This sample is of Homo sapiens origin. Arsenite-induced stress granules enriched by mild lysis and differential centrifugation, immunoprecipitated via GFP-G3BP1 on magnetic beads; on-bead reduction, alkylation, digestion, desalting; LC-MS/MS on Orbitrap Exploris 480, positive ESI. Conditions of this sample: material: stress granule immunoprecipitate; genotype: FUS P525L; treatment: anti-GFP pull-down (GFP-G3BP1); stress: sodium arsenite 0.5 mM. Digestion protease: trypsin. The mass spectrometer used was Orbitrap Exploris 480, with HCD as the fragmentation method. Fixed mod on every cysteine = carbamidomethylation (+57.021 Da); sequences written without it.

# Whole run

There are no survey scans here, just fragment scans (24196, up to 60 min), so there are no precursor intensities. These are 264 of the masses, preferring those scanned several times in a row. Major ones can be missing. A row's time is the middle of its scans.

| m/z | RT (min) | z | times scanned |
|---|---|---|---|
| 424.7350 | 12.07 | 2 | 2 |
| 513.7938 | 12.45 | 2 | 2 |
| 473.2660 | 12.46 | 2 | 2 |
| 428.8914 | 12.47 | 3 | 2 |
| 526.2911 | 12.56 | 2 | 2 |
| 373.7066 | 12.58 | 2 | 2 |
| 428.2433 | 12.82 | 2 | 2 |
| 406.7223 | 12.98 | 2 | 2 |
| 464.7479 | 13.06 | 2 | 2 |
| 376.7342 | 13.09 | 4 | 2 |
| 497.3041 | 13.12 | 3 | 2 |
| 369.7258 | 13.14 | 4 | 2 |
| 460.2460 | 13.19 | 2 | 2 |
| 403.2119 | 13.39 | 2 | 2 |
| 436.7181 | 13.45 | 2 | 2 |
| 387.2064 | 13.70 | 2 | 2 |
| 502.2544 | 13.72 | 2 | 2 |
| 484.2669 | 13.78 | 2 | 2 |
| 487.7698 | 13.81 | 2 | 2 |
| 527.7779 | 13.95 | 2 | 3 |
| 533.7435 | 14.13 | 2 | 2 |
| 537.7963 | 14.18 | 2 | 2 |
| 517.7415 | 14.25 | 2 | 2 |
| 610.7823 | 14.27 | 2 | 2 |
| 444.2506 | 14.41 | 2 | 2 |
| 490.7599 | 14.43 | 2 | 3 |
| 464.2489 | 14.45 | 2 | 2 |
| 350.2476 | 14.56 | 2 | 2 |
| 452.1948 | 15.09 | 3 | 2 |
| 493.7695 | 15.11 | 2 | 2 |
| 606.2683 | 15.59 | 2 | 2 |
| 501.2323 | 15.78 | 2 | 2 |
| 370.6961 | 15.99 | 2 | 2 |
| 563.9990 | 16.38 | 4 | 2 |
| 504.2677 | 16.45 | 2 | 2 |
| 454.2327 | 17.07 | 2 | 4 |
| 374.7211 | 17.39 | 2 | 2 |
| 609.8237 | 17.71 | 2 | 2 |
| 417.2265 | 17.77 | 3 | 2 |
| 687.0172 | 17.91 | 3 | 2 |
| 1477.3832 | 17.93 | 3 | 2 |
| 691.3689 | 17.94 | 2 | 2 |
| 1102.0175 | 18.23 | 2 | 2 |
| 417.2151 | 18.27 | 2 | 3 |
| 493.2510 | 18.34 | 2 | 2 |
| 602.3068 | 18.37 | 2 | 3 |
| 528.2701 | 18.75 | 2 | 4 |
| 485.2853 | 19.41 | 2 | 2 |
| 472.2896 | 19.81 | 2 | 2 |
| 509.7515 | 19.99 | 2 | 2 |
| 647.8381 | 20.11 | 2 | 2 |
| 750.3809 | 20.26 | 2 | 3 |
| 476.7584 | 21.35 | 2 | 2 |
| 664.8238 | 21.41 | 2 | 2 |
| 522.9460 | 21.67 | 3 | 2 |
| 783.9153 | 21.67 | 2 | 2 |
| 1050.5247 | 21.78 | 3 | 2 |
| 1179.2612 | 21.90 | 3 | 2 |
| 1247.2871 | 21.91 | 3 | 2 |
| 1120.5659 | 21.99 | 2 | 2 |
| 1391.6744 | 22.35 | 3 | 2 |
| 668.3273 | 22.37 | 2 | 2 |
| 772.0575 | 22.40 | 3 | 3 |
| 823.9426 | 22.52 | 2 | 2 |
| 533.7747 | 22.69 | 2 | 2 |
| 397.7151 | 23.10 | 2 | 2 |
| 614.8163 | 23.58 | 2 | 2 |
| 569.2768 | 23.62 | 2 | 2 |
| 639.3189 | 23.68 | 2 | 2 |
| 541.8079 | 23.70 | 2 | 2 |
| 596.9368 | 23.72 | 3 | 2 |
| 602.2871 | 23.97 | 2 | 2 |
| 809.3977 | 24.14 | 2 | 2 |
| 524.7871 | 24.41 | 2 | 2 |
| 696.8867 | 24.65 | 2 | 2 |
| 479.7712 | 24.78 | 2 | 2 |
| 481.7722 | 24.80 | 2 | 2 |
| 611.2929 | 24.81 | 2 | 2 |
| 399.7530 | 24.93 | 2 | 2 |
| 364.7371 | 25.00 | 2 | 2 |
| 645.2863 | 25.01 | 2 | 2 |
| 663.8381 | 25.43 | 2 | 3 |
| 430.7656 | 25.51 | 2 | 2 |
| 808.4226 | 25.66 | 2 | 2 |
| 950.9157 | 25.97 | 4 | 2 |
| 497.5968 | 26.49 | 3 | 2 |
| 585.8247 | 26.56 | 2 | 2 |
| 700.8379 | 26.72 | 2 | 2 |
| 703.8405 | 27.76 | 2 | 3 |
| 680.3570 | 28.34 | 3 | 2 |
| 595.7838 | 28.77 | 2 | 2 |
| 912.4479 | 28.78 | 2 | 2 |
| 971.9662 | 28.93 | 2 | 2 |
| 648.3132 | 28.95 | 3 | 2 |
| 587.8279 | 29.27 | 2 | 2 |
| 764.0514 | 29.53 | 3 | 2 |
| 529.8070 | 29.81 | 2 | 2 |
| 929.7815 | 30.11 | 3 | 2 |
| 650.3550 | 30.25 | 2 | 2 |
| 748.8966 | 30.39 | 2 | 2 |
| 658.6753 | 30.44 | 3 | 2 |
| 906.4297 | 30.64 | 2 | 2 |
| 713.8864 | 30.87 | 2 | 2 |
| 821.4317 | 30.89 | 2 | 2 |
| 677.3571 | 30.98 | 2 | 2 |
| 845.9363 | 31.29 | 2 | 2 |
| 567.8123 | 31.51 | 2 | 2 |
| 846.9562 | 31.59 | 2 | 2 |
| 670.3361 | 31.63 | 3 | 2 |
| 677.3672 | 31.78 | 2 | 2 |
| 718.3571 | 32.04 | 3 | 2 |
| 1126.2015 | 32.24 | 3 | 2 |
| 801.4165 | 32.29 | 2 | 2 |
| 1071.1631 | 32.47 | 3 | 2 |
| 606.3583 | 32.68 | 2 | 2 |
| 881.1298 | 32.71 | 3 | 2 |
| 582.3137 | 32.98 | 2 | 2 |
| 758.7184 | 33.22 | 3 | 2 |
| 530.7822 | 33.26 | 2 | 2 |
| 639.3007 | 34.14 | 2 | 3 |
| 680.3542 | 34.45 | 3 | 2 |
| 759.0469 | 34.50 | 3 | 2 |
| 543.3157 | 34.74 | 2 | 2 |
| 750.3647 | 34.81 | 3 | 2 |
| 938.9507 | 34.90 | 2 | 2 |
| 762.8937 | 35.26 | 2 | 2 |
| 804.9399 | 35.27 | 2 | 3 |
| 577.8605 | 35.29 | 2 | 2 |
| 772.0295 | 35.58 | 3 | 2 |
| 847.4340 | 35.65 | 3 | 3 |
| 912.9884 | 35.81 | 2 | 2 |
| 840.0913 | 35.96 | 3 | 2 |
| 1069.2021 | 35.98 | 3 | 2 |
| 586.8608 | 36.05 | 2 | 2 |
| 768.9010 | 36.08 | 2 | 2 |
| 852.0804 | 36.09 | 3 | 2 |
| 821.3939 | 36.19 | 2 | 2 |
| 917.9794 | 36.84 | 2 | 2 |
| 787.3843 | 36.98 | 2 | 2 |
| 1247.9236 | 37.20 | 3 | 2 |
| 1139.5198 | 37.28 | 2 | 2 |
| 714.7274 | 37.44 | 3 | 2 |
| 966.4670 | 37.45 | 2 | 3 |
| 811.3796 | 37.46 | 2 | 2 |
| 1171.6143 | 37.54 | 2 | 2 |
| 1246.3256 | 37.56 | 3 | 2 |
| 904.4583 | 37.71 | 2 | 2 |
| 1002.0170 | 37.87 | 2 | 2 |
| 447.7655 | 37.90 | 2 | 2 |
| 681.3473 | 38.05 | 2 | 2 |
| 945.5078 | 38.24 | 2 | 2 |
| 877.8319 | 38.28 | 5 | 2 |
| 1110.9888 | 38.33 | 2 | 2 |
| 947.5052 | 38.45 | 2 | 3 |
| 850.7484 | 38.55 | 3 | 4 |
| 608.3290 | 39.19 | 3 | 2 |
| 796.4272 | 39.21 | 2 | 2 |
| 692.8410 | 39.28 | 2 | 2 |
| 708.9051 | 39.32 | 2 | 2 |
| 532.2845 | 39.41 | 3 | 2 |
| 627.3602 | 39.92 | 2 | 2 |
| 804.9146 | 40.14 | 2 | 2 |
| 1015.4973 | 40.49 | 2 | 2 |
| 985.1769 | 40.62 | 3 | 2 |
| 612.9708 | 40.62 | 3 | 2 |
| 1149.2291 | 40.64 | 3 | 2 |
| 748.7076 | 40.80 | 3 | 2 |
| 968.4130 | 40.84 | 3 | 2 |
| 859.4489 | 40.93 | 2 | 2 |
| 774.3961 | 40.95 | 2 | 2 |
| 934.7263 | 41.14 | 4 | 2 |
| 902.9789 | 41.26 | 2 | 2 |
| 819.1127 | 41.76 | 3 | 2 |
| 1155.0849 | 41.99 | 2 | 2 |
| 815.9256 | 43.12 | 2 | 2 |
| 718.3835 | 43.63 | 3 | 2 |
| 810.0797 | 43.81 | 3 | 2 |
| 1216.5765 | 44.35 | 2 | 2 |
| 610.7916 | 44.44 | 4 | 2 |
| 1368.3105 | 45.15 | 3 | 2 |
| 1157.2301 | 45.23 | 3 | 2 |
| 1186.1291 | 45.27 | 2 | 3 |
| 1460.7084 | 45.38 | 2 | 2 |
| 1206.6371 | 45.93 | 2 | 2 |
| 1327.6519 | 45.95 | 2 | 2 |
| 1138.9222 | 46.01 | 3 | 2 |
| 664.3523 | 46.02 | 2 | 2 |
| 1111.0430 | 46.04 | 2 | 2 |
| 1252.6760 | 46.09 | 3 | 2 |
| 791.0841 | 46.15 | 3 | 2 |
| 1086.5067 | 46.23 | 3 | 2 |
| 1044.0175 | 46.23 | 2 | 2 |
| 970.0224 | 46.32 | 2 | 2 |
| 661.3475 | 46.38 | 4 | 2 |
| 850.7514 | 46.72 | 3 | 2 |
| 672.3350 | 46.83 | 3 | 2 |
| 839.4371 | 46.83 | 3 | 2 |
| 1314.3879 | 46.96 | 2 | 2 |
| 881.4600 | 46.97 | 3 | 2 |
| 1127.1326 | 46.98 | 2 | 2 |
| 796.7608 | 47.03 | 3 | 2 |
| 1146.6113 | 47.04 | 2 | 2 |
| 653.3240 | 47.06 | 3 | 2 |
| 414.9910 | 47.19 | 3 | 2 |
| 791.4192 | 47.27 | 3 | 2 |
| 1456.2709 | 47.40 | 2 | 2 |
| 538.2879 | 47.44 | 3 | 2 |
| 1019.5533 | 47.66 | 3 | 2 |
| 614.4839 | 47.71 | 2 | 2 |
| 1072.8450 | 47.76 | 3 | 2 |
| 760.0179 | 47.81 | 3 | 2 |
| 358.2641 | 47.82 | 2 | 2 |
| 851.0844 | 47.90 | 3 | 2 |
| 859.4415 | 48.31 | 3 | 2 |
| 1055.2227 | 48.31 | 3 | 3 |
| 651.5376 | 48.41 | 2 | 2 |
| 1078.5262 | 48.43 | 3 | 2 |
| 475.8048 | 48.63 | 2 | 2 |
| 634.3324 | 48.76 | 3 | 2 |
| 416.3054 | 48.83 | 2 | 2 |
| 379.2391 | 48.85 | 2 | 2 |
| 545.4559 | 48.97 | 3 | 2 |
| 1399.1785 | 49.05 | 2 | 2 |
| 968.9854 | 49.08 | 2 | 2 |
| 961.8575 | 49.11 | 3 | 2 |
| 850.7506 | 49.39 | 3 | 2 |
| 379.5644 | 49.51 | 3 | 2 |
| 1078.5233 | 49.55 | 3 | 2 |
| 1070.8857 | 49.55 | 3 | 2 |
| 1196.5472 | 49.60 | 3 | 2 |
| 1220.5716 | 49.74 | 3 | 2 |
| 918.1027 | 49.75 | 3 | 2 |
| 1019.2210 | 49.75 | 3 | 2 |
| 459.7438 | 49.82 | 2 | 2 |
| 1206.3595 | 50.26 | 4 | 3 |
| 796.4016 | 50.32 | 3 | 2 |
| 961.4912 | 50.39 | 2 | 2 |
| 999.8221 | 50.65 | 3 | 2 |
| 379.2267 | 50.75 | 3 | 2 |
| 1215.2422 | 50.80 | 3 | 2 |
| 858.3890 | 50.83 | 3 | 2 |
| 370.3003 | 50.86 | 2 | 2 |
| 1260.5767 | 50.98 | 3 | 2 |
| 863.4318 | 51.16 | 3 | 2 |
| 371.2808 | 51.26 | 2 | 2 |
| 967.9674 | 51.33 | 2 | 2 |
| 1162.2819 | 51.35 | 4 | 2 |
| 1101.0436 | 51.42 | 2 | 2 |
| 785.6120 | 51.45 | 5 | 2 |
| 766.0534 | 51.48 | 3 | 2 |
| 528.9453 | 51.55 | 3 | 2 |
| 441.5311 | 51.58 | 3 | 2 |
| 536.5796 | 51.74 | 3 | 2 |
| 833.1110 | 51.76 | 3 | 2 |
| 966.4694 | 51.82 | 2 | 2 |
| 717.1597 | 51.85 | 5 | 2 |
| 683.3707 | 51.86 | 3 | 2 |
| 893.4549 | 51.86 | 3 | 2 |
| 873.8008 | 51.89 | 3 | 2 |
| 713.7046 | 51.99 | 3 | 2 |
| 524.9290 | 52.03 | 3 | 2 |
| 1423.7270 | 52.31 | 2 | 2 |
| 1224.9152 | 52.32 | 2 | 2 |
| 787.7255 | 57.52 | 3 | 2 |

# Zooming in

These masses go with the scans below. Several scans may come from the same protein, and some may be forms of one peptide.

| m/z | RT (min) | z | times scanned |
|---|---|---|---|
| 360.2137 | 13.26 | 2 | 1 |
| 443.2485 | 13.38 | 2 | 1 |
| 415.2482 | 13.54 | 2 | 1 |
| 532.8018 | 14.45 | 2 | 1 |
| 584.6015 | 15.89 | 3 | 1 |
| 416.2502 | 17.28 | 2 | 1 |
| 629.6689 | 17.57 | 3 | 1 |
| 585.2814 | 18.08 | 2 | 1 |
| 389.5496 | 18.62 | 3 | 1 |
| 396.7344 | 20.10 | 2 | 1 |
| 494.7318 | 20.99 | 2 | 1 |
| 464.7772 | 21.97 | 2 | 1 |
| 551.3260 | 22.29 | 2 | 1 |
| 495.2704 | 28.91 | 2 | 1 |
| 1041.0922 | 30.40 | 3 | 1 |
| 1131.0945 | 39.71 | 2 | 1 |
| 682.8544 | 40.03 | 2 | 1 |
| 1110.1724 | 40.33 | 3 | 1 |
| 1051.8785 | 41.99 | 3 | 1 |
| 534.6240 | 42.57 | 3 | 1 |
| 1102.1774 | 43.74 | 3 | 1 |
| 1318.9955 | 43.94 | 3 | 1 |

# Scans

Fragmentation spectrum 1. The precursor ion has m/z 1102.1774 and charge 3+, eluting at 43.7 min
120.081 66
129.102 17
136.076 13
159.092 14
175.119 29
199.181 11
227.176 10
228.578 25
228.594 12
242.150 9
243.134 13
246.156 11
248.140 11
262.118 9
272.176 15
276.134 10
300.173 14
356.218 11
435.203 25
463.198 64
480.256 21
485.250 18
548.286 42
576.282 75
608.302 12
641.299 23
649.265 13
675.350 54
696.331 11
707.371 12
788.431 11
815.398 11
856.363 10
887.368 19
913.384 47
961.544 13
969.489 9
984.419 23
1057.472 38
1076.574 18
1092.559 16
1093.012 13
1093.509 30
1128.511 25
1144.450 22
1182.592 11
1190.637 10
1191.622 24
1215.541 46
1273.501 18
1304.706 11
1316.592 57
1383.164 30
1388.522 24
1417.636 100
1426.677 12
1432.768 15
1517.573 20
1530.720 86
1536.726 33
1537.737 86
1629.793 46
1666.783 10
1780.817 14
Suggested sequence: WIGQPPGLNEVLAGLELEDECAGCTDGTFR
Confidence: firm
Marked peaks: immonium F 120.081, immonium W 159.092, y1 175.119, internal LAG 242.150, a2 272.176, b2 300.173, internal LEL 356.218, y4 480.256, b4 485.250, internal PPGLNE 608.302, y6 696.331, y7 856.363, y8 913.384, y9 984.419, y19^2 1057.472, b10 1092.559, y10 1144.450, b11 1191.622, y11 1273.501, b12 1304.706, y12 1388.522, b14 1432.768, y13 1517.573

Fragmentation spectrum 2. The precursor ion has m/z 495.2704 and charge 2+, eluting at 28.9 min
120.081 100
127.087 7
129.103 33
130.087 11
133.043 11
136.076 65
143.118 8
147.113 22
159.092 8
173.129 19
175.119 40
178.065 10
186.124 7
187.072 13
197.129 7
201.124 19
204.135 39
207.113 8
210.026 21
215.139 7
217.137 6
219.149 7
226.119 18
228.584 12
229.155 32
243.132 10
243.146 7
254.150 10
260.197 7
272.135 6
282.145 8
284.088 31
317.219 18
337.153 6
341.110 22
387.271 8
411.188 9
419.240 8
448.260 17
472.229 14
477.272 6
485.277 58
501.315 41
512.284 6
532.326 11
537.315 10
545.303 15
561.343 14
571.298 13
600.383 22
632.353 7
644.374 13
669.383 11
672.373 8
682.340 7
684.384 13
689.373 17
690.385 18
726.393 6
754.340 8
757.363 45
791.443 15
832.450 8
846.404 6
Suggested sequence: EGLEIMIGK
Confidence: firm
Marked peaks: y1-H2O 129.103, y1-NH3 130.087, y1 147.113, y2-H2O 186.124, b2 187.072, y2 204.135, b3-H2O 282.145, y3 317.219, b4-H2O 411.188, y4 448.260, y5 561.343, y6-H2O 672.373, y6 690.385

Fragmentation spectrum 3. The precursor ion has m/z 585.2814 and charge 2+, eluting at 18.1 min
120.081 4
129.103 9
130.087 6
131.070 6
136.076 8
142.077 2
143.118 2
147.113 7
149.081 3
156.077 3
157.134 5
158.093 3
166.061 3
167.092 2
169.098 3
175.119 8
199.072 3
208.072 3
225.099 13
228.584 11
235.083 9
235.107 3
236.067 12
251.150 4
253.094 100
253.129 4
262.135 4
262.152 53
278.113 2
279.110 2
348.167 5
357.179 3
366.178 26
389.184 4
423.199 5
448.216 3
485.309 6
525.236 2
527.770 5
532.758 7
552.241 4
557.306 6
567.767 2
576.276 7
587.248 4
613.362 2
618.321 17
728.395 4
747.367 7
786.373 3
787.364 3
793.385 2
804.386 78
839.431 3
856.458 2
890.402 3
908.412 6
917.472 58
Suggested sequence: DHLGEGLADSR
Confidence: firm
Marked peaks: y1-NH3 158.093, y1 175.119, a2 225.099, b2-H2O 235.083, internal HL 251.150, b2 253.094, y2 262.152, b3-H2O 348.167, internal LGEG 357.179, b3 366.178, b4 423.199, y4 448.216, y10^2 527.770, b5 552.241, prec-H2O^2 576.276, y6 618.321, y7 747.367, y8-H2O 786.373, y8-NH3 787.364, b8 793.385, y8 804.386, b9-H2O 890.402, b9 908.412, y9 917.472

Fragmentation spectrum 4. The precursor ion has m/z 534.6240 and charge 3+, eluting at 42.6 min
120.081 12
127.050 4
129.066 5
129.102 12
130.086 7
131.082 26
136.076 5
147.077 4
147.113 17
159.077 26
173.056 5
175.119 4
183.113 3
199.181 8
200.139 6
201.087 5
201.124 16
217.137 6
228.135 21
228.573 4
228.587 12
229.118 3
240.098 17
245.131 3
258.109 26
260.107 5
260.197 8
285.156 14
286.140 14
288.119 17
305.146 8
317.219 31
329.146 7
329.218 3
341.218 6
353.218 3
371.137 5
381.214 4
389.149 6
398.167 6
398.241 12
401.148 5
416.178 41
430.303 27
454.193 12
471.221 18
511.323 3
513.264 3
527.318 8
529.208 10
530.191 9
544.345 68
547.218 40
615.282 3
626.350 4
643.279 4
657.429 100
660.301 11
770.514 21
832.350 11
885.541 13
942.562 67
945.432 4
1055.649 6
Suggested sequence: SAEQMIGDIINLGLK
Confidence: firm
Marked peaks: y1-H2O 129.102, y1-NH3 130.086, a2 131.082, y1 147.113, b2 159.077, internal GD 173.056, internal IN-CO 200.139, internal AE 201.087, internal DI-CO 201.124, internal MI-CO 217.137, internal IN 228.135, internal DI 229.118, internal EQ-H2O 240.098, internal MI 245.131, internal EQ 258.109, internal QM 260.107, y2 260.197, internal NLG 285.156, internal IGD 286.140, b3 288.119, y3 317.219, internal AEQ 329.146, y6^2 329.218, internal IIN 341.218, internal EQM-H2O 371.137, internal EQM 389.149, b4-H2O 398.167, internal INLG 398.241, b4 416.178, y4 430.303, y5-NH3 527.318, b5-H2O 529.208, b5-NH3 530.191, y5 544.345, b5 547.218, b6-NH3 643.279, y6 657.429, b6 660.301, y7 770.514, b8 832.350, y8 885.541, y9 942.562, b9 945.432, y10 1055.649

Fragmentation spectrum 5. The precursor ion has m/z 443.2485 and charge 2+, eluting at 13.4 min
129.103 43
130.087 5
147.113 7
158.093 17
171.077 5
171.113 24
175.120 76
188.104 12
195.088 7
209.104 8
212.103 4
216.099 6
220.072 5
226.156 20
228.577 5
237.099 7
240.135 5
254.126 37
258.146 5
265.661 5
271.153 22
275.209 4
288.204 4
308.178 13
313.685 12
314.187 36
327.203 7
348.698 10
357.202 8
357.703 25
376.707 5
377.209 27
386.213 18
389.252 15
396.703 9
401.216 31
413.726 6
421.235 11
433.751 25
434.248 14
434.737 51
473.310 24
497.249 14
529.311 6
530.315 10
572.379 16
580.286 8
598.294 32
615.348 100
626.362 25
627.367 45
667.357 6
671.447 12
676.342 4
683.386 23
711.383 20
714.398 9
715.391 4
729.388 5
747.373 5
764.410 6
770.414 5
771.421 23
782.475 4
Suggested sequence: NRPETIR
Confidence: good
Marked peaks: y1-NH3 158.093, y1 175.120, b2-NH3 254.126, b2 271.153, y2 288.204, y5^2 308.178, y3 389.252, prec-H2O^2 434.248, prec-NH3^2 434.737, b4 497.249, b5-H2O 580.286, b5 598.294, y5 615.348, a6 683.386, b6 711.383
Apparently also in the isolation window: LGSPKPER [z=2] - b2 171.113, b3 258.146, y3 401.216, y4 529.311, y5 626.362, y7 770.414

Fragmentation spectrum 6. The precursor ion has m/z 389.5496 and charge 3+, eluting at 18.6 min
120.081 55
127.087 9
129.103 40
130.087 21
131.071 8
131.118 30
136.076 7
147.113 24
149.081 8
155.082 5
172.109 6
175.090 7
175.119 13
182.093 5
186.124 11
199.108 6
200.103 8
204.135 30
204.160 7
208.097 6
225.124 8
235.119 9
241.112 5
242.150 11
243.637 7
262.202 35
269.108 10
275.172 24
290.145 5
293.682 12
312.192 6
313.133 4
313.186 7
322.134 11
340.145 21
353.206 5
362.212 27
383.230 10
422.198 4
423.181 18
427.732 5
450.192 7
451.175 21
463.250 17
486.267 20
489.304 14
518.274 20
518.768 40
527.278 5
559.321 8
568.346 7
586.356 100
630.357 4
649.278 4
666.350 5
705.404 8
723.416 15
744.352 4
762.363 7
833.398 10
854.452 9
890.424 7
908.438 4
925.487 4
Suggested sequence: no peptide assigned

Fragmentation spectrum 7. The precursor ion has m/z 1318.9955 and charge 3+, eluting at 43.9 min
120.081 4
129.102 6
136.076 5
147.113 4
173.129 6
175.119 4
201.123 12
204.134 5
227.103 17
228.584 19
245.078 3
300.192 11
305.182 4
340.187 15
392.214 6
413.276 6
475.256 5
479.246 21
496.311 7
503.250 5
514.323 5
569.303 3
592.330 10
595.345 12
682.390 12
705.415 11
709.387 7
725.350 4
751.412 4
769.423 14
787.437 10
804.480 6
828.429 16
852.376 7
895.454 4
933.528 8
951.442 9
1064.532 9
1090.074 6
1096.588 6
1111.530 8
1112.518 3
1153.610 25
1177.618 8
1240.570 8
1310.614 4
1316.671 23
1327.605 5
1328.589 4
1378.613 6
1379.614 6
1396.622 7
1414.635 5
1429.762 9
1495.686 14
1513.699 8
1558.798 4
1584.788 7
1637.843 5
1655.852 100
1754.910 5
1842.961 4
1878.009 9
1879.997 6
Suggested sequence: TVVLTWSPPSSLINGETDESSVPELYGYEVLISSTGK
Confidence: firm
Marked peaks: y1-H2O 129.102, immonium Y 136.076, y1 147.113, a2 173.129, b2 201.123, y2 204.134, internal PE 227.103, internal DE 245.078, b3 300.192, y3 305.182, internal PEL 340.187, y4 392.214, b4 413.276, y5 479.246, b5-H2O 496.311, internal PELY 503.250, b5 514.323, y6 592.330, internal PPSSLI 595.345, b6-H2O 682.390, y7 705.415, b7-H2O 769.423, b7 787.437, y8 804.480, y15^2 828.429, y9 933.528, y10 1096.588, y11 1153.610, y12 1316.671, y13 1429.762, y14 1558.798, y30^2 1584.788, y15-H2O 1637.843, y15 1655.852, y16 1754.910

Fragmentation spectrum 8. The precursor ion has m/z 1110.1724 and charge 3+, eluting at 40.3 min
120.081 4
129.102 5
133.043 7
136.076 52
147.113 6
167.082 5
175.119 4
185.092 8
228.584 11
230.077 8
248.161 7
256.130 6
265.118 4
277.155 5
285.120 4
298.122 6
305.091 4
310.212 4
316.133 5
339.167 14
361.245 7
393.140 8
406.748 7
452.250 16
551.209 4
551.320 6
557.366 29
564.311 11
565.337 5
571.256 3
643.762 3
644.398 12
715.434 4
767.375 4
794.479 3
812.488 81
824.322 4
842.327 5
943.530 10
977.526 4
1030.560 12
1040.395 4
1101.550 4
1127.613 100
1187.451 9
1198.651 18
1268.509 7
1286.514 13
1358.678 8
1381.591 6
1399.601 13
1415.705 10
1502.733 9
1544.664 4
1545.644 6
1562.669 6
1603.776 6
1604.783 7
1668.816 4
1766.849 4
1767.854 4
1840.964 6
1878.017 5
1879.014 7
Suggested sequence: NDYGTSGFSEEVLYYTSGCAPSMPASPVLTK
Confidence: firm
Marked peaks: immonium F 120.081, y1-H2O 129.102, immonium C(cam) 133.043, immonium Y 136.076, y1 147.113, internal PS-H2O 167.082, internal PS 185.092, b2 230.077, y2 248.161, internal APS 256.130, internal YT 265.118, internal LY 277.155, internal PSM-H2O 298.122, internal SGC 305.091, internal PVL 310.212, internal PSM 316.133, y3 361.245, b3 393.140, y8^2 406.748, internal PASPV 452.250, b5 551.209, y5 557.366, y11^2 564.311, internal PASPVL 565.337, internal PSMPAS 571.256, y6 644.398, y7 715.434, y8-H2O 794.479, y8 812.488, b8-H2O 824.322, b8 842.327, y9 943.530, y10 1030.560, b10-H2O 1040.395, y11 1127.613, b11 1187.451, y12 1198.651, b12-H2O 1268.509, b12 1286.514, y13 1358.678, b13-H2O 1381.591, b13 1399.601, y14 1415.705, y15 1502.733, b14-H2O 1544.664, b14-NH3 1545.644, b14 1562.669, y16 1603.776, y16 M+1 1604.783, y17 1766.849, y17 M+1 1767.854

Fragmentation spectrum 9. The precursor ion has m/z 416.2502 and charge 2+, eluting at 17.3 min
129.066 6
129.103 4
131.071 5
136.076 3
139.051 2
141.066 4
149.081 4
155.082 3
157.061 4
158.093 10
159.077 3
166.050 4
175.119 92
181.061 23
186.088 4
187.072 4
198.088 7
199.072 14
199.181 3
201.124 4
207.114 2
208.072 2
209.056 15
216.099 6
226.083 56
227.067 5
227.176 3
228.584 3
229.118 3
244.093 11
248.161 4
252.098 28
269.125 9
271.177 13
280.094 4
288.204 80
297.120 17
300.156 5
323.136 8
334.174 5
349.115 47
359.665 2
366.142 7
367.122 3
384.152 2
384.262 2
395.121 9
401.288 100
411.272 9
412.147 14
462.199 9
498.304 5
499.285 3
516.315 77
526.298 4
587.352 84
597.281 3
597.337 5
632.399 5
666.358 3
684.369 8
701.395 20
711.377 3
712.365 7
Suggested sequence: AQSLAITK
Confidence: good
Marked peaks: y1-H2O 129.103, y2 248.161, b3-H2O 269.125, y6 632.399

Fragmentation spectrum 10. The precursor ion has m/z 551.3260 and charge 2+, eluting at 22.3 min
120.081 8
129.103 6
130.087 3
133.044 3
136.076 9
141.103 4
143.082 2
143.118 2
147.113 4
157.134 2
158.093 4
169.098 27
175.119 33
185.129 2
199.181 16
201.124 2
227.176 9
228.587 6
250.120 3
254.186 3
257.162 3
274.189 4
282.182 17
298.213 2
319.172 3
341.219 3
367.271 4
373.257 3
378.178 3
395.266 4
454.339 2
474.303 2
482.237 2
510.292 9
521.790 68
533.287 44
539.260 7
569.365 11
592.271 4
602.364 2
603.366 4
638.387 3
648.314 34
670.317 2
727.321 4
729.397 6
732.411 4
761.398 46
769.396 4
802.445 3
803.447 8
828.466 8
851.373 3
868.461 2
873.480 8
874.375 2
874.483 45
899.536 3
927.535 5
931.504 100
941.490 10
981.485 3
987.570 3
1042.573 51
Suggested sequence: KLVIDVCVR
Confidence: good
Lower-ranked matches: KLVIDCVVR (speculative); KVLIDVCVR (speculative)
These differ by one swap of neighbours.
Marked peaks for the first candidate: immonium C(cam) 133.044, y1-NH3 158.093, y1 175.119, y2-NH3 257.162, y2 274.189, b4 454.339, y4 533.287, b5 569.365, y5 648.314, y6 761.398, b7 828.466, a8 899.536, b8 927.535

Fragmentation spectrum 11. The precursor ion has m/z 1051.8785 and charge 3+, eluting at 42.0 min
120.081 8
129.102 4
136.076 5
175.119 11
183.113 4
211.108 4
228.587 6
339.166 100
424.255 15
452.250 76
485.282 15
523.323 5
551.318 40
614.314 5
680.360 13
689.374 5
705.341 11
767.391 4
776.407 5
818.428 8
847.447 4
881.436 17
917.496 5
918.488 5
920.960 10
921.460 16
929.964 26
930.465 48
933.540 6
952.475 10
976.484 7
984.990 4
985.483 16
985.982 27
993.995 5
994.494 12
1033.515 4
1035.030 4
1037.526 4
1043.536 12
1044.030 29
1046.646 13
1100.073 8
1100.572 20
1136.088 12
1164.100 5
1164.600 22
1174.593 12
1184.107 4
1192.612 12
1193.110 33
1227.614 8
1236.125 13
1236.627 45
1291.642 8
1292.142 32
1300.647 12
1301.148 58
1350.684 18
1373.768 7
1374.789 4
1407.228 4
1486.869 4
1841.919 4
Suggested sequence: LLILIHDDLPTELCGFQGAEVLSENDLK at M+1
Confidence: good
Marked peaks: immonium F 120.081, y1-H2O 129.102, y6 705.341, y7 818.428, y16-H2O^2 881.436, y8 917.496, b8 933.540, y11 1174.593, b12 1373.768

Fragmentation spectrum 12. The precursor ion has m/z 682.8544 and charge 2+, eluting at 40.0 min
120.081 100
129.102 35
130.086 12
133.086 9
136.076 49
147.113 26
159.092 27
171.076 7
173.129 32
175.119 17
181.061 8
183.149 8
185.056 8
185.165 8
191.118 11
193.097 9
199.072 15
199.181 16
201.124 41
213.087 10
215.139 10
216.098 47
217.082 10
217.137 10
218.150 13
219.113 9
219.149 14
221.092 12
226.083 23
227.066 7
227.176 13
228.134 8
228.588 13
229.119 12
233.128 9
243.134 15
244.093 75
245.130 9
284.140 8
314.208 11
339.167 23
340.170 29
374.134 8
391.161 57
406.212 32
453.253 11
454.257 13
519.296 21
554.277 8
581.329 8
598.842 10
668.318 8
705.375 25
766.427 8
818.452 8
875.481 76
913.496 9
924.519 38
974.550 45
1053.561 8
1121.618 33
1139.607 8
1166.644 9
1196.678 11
Suggested sequence: NEFVGLWLGMAK
Confidence: firm
Marked peaks: immonium F 120.081, y1-H2O 129.102, y1-NH3 130.086, y1 147.113, immonium W 159.092, y2-NH3 201.124, a2 216.098, y2 218.150, b2-H2O 226.083, b2-NH3 227.066, b2 244.093, b3-NH3 374.134, b3 391.161, y4 406.212, y5 519.296, y6 705.375, y7 818.452, y8 875.481, y9 974.550, y10 1121.618

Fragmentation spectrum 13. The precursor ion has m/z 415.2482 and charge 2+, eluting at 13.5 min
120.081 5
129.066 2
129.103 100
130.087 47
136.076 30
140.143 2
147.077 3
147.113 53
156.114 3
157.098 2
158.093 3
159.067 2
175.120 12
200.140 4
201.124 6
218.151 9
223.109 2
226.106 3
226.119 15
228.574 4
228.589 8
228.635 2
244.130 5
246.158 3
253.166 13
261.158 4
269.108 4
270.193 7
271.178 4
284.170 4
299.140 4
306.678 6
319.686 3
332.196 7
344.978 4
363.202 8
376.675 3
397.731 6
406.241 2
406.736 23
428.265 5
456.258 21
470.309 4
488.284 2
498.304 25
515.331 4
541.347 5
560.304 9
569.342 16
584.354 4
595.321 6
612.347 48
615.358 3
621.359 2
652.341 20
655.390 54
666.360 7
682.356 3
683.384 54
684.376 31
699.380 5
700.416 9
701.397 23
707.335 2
Suggested sequence: LRVENAK
Confidence: good
Marked peaks: y1-H2O 129.103, y1-NH3 130.087, y1 147.113, y2-H2O 200.140, y2-NH3 201.124, y2 218.151, b2-NH3 253.166, b2 270.193, b5^2 306.678, y3 332.196, prec-H2O^2 406.241, prec-NH3^2 406.736, a4 470.309, b4 498.304, y5 560.304, a5 584.354, b5-NH3 595.321, b5 612.347, a6 655.390, b6-NH3 666.360, b6 683.384, y6-NH3 699.380

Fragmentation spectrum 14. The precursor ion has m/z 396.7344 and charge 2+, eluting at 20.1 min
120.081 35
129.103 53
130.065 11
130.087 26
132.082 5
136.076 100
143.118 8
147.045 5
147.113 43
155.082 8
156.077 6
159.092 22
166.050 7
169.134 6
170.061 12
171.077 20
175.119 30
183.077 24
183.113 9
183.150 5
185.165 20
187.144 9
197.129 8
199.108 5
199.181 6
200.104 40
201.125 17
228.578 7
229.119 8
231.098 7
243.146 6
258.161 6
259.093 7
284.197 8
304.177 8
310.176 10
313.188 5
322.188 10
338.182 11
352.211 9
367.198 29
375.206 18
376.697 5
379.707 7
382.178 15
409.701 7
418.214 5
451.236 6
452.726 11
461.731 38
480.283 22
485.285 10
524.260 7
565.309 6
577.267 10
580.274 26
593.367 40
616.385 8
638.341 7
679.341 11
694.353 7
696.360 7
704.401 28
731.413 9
Suggested sequence: AQILGYK
Confidence: firm
Marked peaks: y1-H2O 129.103, y1-NH3 130.087, immonium Y 136.076, y1 147.113, b2-NH3 183.077, b2 200.104, internal ILG 284.197, y2 310.176, b3 313.188, y3 367.198, y4 480.283, y5 593.367, y6-NH3 704.401

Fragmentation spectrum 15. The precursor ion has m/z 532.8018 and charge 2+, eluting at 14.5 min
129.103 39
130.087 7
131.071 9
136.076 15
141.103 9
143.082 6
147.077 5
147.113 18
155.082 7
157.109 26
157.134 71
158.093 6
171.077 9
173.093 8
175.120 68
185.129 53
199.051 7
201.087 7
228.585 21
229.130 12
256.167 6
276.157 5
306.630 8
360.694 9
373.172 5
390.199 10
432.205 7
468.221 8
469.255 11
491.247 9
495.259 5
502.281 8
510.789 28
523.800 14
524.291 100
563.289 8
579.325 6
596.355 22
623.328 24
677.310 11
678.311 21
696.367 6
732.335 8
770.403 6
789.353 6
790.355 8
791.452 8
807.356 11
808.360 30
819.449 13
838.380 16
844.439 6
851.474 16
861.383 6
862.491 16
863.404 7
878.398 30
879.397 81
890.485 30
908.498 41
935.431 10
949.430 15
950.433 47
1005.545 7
Suggested sequence: RGPGTPGPVAR
Confidence: firm
Marked peaks: y1-H2O 157.109, y1-NH3 158.093, y1 175.120, y2-NH3 229.130, b8^2 360.694, b5 469.255, prec-H2O^2 523.800, prec-NH3^2 524.291, y6-NH3 579.325, y6 596.355, b7 623.328, a9 791.452, b9 819.449, y9 851.474, a10 862.491, b10 890.485, y10 908.498

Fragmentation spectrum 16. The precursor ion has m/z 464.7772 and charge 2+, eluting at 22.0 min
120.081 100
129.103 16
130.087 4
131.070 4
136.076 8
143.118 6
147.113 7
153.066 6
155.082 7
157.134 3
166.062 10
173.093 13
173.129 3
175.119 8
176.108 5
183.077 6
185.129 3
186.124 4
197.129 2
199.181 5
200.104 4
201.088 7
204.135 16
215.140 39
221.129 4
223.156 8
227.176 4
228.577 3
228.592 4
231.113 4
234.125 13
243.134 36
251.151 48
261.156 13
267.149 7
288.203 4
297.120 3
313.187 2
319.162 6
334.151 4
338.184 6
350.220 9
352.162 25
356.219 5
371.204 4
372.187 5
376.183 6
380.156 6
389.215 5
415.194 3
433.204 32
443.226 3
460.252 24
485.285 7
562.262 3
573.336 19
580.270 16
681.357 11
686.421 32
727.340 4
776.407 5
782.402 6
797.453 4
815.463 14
Suggested sequence: LELLAQNK
Confidence: firm
Marked peaks: y1-H2O 129.103, y1-NH3 130.087, y1 147.113, a2 215.140, b2 243.134, y2 261.156, internal LAQ 313.187, b3 356.219, y3-H2O 371.204, y3-NH3 372.187, y3 389.215, y4-NH3 443.226, y4 460.252, y5 573.336, y6 686.421, y7-H2O 797.453, y7 815.463

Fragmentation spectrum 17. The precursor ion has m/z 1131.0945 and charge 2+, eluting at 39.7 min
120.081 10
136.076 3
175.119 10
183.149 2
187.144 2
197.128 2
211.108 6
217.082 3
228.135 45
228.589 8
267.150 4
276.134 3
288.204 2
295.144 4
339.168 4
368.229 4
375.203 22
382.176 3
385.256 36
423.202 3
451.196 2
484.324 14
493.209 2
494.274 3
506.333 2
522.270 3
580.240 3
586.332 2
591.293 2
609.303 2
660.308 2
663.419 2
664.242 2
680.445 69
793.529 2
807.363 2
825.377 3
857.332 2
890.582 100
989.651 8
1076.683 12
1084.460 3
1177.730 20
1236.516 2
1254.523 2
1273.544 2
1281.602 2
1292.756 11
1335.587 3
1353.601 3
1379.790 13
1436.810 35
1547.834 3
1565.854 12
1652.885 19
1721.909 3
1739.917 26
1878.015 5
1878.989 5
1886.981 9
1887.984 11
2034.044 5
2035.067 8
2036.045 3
Suggested sequence: VQFFSSEGSDTSVPIPVVPLR
Confidence: firm
Marked peaks: immonium F 120.081, y1 175.119, internal VP 197.128, b2-NH3 211.108, internal SE 217.082, b2 228.135, internal FF-CO 267.150, internal QF 276.134, y2 288.204, internal FF 295.144, y3-NH3 368.229, b3 375.203, internal FFS 382.176, y3 385.256, internal QFF 423.202, y4 484.324, a4 494.274, internal PIPVV 506.333, b4 522.270, b5-H2O 591.293, b5 609.303, y6-NH3 663.419, y6 680.445, y7 793.529, b7-H2O 807.363, b7 825.377, y8 890.582, y9 989.651, y10 1076.683, b10 1084.460, y11 1177.730, b12-H2O 1254.523, y12 1292.756, b13-H2O 1353.601, y13 1379.790, y14 1436.810, y15-H2O 1547.834, y15 1565.854, y16 1652.885, y17-H2O 1721.909, y17 1739.917, y18 1886.981, y18 M+1 1887.984, y19 2034.044

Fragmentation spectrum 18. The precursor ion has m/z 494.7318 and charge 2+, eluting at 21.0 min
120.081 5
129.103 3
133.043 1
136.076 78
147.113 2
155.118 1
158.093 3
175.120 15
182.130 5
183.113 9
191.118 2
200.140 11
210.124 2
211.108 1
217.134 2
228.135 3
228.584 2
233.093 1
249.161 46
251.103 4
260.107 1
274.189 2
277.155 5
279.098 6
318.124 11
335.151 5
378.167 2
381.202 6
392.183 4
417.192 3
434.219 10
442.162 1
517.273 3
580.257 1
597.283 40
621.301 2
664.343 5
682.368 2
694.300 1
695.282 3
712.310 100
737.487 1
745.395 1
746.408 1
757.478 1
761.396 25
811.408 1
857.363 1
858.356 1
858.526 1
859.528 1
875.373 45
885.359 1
Suggested sequence: LYDYVCR
Confidence: firm
Marked peaks: immonium C(cam) 133.043, immonium Y 136.076, y1-NH3 158.093, y1 175.120, a2 249.161, internal YD-CO 251.103, internal VC 260.107, b2 277.155, internal YD 279.098, y2-NH3 318.124, y2 335.151, internal DYV 378.167, b3 392.183, y3-NH3 417.192, y3 434.219, internal YDY 442.162, y4-NH3 580.257, y4 597.283, y5-H2O 694.300, y5-NH3 695.282, y5 712.310, y6-H2O 857.363, y6 875.373

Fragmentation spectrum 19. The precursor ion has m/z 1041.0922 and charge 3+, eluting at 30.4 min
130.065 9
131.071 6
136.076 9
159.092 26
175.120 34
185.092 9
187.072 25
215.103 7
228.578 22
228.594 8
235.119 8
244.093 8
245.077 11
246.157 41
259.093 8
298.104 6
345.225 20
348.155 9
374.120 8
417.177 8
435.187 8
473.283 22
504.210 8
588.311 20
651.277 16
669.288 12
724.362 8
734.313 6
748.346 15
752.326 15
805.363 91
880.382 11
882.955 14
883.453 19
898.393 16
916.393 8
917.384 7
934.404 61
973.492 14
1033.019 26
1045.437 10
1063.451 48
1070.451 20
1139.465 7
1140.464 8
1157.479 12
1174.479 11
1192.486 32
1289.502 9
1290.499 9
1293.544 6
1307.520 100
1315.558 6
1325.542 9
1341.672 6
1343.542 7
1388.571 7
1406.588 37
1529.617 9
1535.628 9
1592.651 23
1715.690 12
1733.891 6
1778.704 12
Suggested sequence: PSYSSFTQGDSWGEGEVDEEEGCDQVAR
Confidence: firm
Marked peaks: immonium Y 136.076, immonium W 159.092, y1 175.120, b2 185.092, internal GE 187.072, internal VD 215.103, internal DQ 244.093, internal DE 245.077, y2 246.157, internal EE 259.093, y3 345.225, b3 348.155, internal DEE 374.120, b4-H2O 417.177, b4 435.187, y4 473.283, b5-H2O 504.210, y5 588.311, b6-H2O 651.277, b6 669.288, y6 748.346, b7-H2O 752.326, y7 805.363, b8-H2O 880.382, b8 898.393, y8-H2O 916.393, y8-NH3 917.384, y8 934.404, y9-H2O 1045.437, y9 1063.451, b10 1070.451, b11-H2O 1139.465, b11-H2O M+1 1140.464, b11 1157.479, y10-H2O 1174.479, y10 1192.486, y11-H2O 1289.502, y11-NH3 1290.499, y11 1307.520, a12 1315.558, b12-H2O 1325.542, b12 1343.542, y12-H2O 1388.571, y12 1406.588, b14 1529.617, y13 1535.628, y14 1592.651, b16 1715.690, y16 1778.704

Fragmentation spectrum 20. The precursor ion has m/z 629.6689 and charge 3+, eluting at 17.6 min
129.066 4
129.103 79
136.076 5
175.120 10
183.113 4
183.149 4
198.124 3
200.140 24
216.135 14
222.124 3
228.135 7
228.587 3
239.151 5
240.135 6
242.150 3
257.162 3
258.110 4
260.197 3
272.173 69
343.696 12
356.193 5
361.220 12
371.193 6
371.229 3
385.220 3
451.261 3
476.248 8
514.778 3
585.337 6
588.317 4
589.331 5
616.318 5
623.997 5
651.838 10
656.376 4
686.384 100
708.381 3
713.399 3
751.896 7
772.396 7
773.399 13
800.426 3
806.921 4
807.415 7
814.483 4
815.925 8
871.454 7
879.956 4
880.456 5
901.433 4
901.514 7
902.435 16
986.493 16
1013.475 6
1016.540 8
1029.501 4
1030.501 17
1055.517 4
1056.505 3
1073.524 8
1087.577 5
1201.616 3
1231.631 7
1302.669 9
Suggested sequence: KQQSIAGSADSKPIDVSR
Confidence: firm
Marked peaks: internal AG 129.066, y1 175.120, internal SK-H2O 198.124, internal SK 216.135, b2-H2O 239.151, b2-NH3 240.135, internal IAG 242.150, b2 257.162, y6^2 343.696, y3 361.220, b3 385.220, y8^2 451.261, y4 476.248, b5 585.337, y5 589.331, y12^2 616.318, prec-NH3^3 623.997, y13^2 651.838, b6 656.376, y6 686.384, y14^2 708.381, b7 713.399, y15^2 751.896, b8 800.426, y16-H2O^2 806.921, y16-NH3^2 807.415, y7 814.483, y16^2 815.925, y17^2 879.956, y17^2 M+1 880.456, y8 901.514, b10 986.493, y9 1016.540, b11-H2O 1055.517, b11-NH3 1056.505, b11 1073.524, y10 1087.577, b12 1201.616, y12 1231.631, y13 1302.669

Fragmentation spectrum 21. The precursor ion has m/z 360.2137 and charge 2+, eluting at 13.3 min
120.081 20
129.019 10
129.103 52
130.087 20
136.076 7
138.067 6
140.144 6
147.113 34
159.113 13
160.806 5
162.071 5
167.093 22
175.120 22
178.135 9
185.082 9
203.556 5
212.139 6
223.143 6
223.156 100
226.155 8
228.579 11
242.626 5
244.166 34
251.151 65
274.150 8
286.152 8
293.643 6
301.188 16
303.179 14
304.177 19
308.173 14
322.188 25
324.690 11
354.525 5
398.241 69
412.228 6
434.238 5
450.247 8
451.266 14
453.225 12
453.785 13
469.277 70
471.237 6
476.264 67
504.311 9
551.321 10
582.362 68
Suggested sequence: HIAPGPK
Confidence: firm
Marked peaks: y1-H2O 129.103, y1-NH3 130.087, y1 147.113, a2 223.156, y2-H2O 226.155, y2 244.166, b2 251.151, y3 301.188, b3-H2O 304.177, b3 322.188, y4 398.241, y5 469.277, b5 476.264, y6 582.362

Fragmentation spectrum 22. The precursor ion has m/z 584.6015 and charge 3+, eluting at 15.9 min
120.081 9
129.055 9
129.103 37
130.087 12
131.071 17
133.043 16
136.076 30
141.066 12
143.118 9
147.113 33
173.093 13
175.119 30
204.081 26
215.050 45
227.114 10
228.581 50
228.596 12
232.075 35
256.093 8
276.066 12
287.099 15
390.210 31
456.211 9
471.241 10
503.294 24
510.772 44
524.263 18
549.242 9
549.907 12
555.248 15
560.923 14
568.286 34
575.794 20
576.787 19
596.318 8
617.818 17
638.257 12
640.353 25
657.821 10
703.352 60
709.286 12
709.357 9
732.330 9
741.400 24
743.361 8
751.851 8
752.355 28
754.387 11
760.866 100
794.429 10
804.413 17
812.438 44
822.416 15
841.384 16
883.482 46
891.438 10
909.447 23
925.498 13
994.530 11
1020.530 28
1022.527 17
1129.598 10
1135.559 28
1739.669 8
Suggested sequence: ACDGNVDHAATHITNR
Confidence: firm
Marked peaks: immonium C(cam) 133.043, internal AT 173.093, y1 175.119, a2 204.081, b2 232.075, internal CD 276.066, internal DGN 287.099, y3 390.210, y4 503.294, y9^2 510.772, y15^3 560.923, y10^2 568.286, y11^2 617.818, y5 640.353, y13^2 703.352, y6 741.400, y14-NH3^2 752.355, y14^2 760.866, y7-H2O 794.429, y7 812.438, y8 883.482, y9 1020.530, y10 1135.559

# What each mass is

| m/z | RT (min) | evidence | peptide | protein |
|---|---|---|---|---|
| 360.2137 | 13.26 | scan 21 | HIAPGPK | SYNM |
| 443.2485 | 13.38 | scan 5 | NRPETIR | SYNM |
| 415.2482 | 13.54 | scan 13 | LRVENAK | AIMP1 |
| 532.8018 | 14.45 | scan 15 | RGPGTPGPVAR | ARL6IP6 |
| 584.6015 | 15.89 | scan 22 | ACDGNVDHAATHITNR | NUB1 |
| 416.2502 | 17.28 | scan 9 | AQSLAITK | OFD1 |
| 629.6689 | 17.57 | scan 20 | KQQSIAGSADSKPIDVSR | AIMP1 |
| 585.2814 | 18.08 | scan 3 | DHLGEGLADSR | KIF7 |
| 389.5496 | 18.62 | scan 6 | not assigned | - |
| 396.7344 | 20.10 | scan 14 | AQILGYK | OFD1 |
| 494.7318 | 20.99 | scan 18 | LYDYVCR | SYNM |
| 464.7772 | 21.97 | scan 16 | LELLAQNK | OFD1 |
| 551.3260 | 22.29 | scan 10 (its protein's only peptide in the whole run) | KLVIDVCVR | SDR42E2 (rests on one peptide) |
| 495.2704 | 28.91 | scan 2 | EGLEIMIGK | CYLD |
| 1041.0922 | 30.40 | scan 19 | PSYSSFTQGDSWGEGEVDEEEGCDQVAR | ARL6IP6 |
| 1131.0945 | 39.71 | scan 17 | VQFFSSEGSDTSVPIPVVPLR | CHSY1 |
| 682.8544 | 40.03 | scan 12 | NEFVGLWLGMAK | SLC27A4 |
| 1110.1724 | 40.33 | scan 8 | NDYGTSGFSEEVLYYTSGCAPSMPASPVLTK | FNDC3A |
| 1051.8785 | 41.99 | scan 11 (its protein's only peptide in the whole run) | LLILIHDDLPTELCGFQGAEVLSENDLK at M+1 | ARHGEF40 (rests on one peptide) |
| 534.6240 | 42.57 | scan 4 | SAEQMIGDIINLGLK | SYNM |
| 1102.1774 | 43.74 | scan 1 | WIGQPPGLNEVLAGLELEDECAGCTDGTFR | CYLD |
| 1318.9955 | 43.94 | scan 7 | TVVLTWSPPSSLINGETDESSVPELYGYEVLISSTGK | FNDC3A |

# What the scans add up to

- Scans 1 and 2: 2 peptides of Ubiquitin carboxyl-terminal hydrolase CYLD (CYLD, Q9NQC7). These scans cover residues 490-519 and 582-590 of its 956 residues.
- Scans 4, 5, 18 and 21: 4 peptides of Synemin (SYNM, O15061). These scans cover residues 22-28, 511-517, 721-735 and 1450-1456 of its 1565 residues.
- Scans 7 and 8: 2 peptides of Fibronectin type-III domain-containing protein 3A (FNDC3A, Q9Y2H6). These scans cover residues 281-317 and 447-477 of its 1198 residues.
- Scans 9, 14 and 16: 3 peptides of Centriole and centriolar satellite protein OFD1 (OFD1, O75665). These scans cover residues 415-422, 445-452 and 523-529 of its 1012 residues.
- Scans 13 and 20: 2 peptides of Aminoacyl tRNA synthase complex-interacting multifunctional protein 1 (AIMP1, Q12904). These scans cover residues 48-54 and 137-154 of its 312 residues.
- Scans 15 and 19: 2 peptides of ADP-ribosylation factor-like protein 6-interacting protein 6 (ARL6IP6, Q8N6S5). These scans cover residues 15-53 of its 226 residues.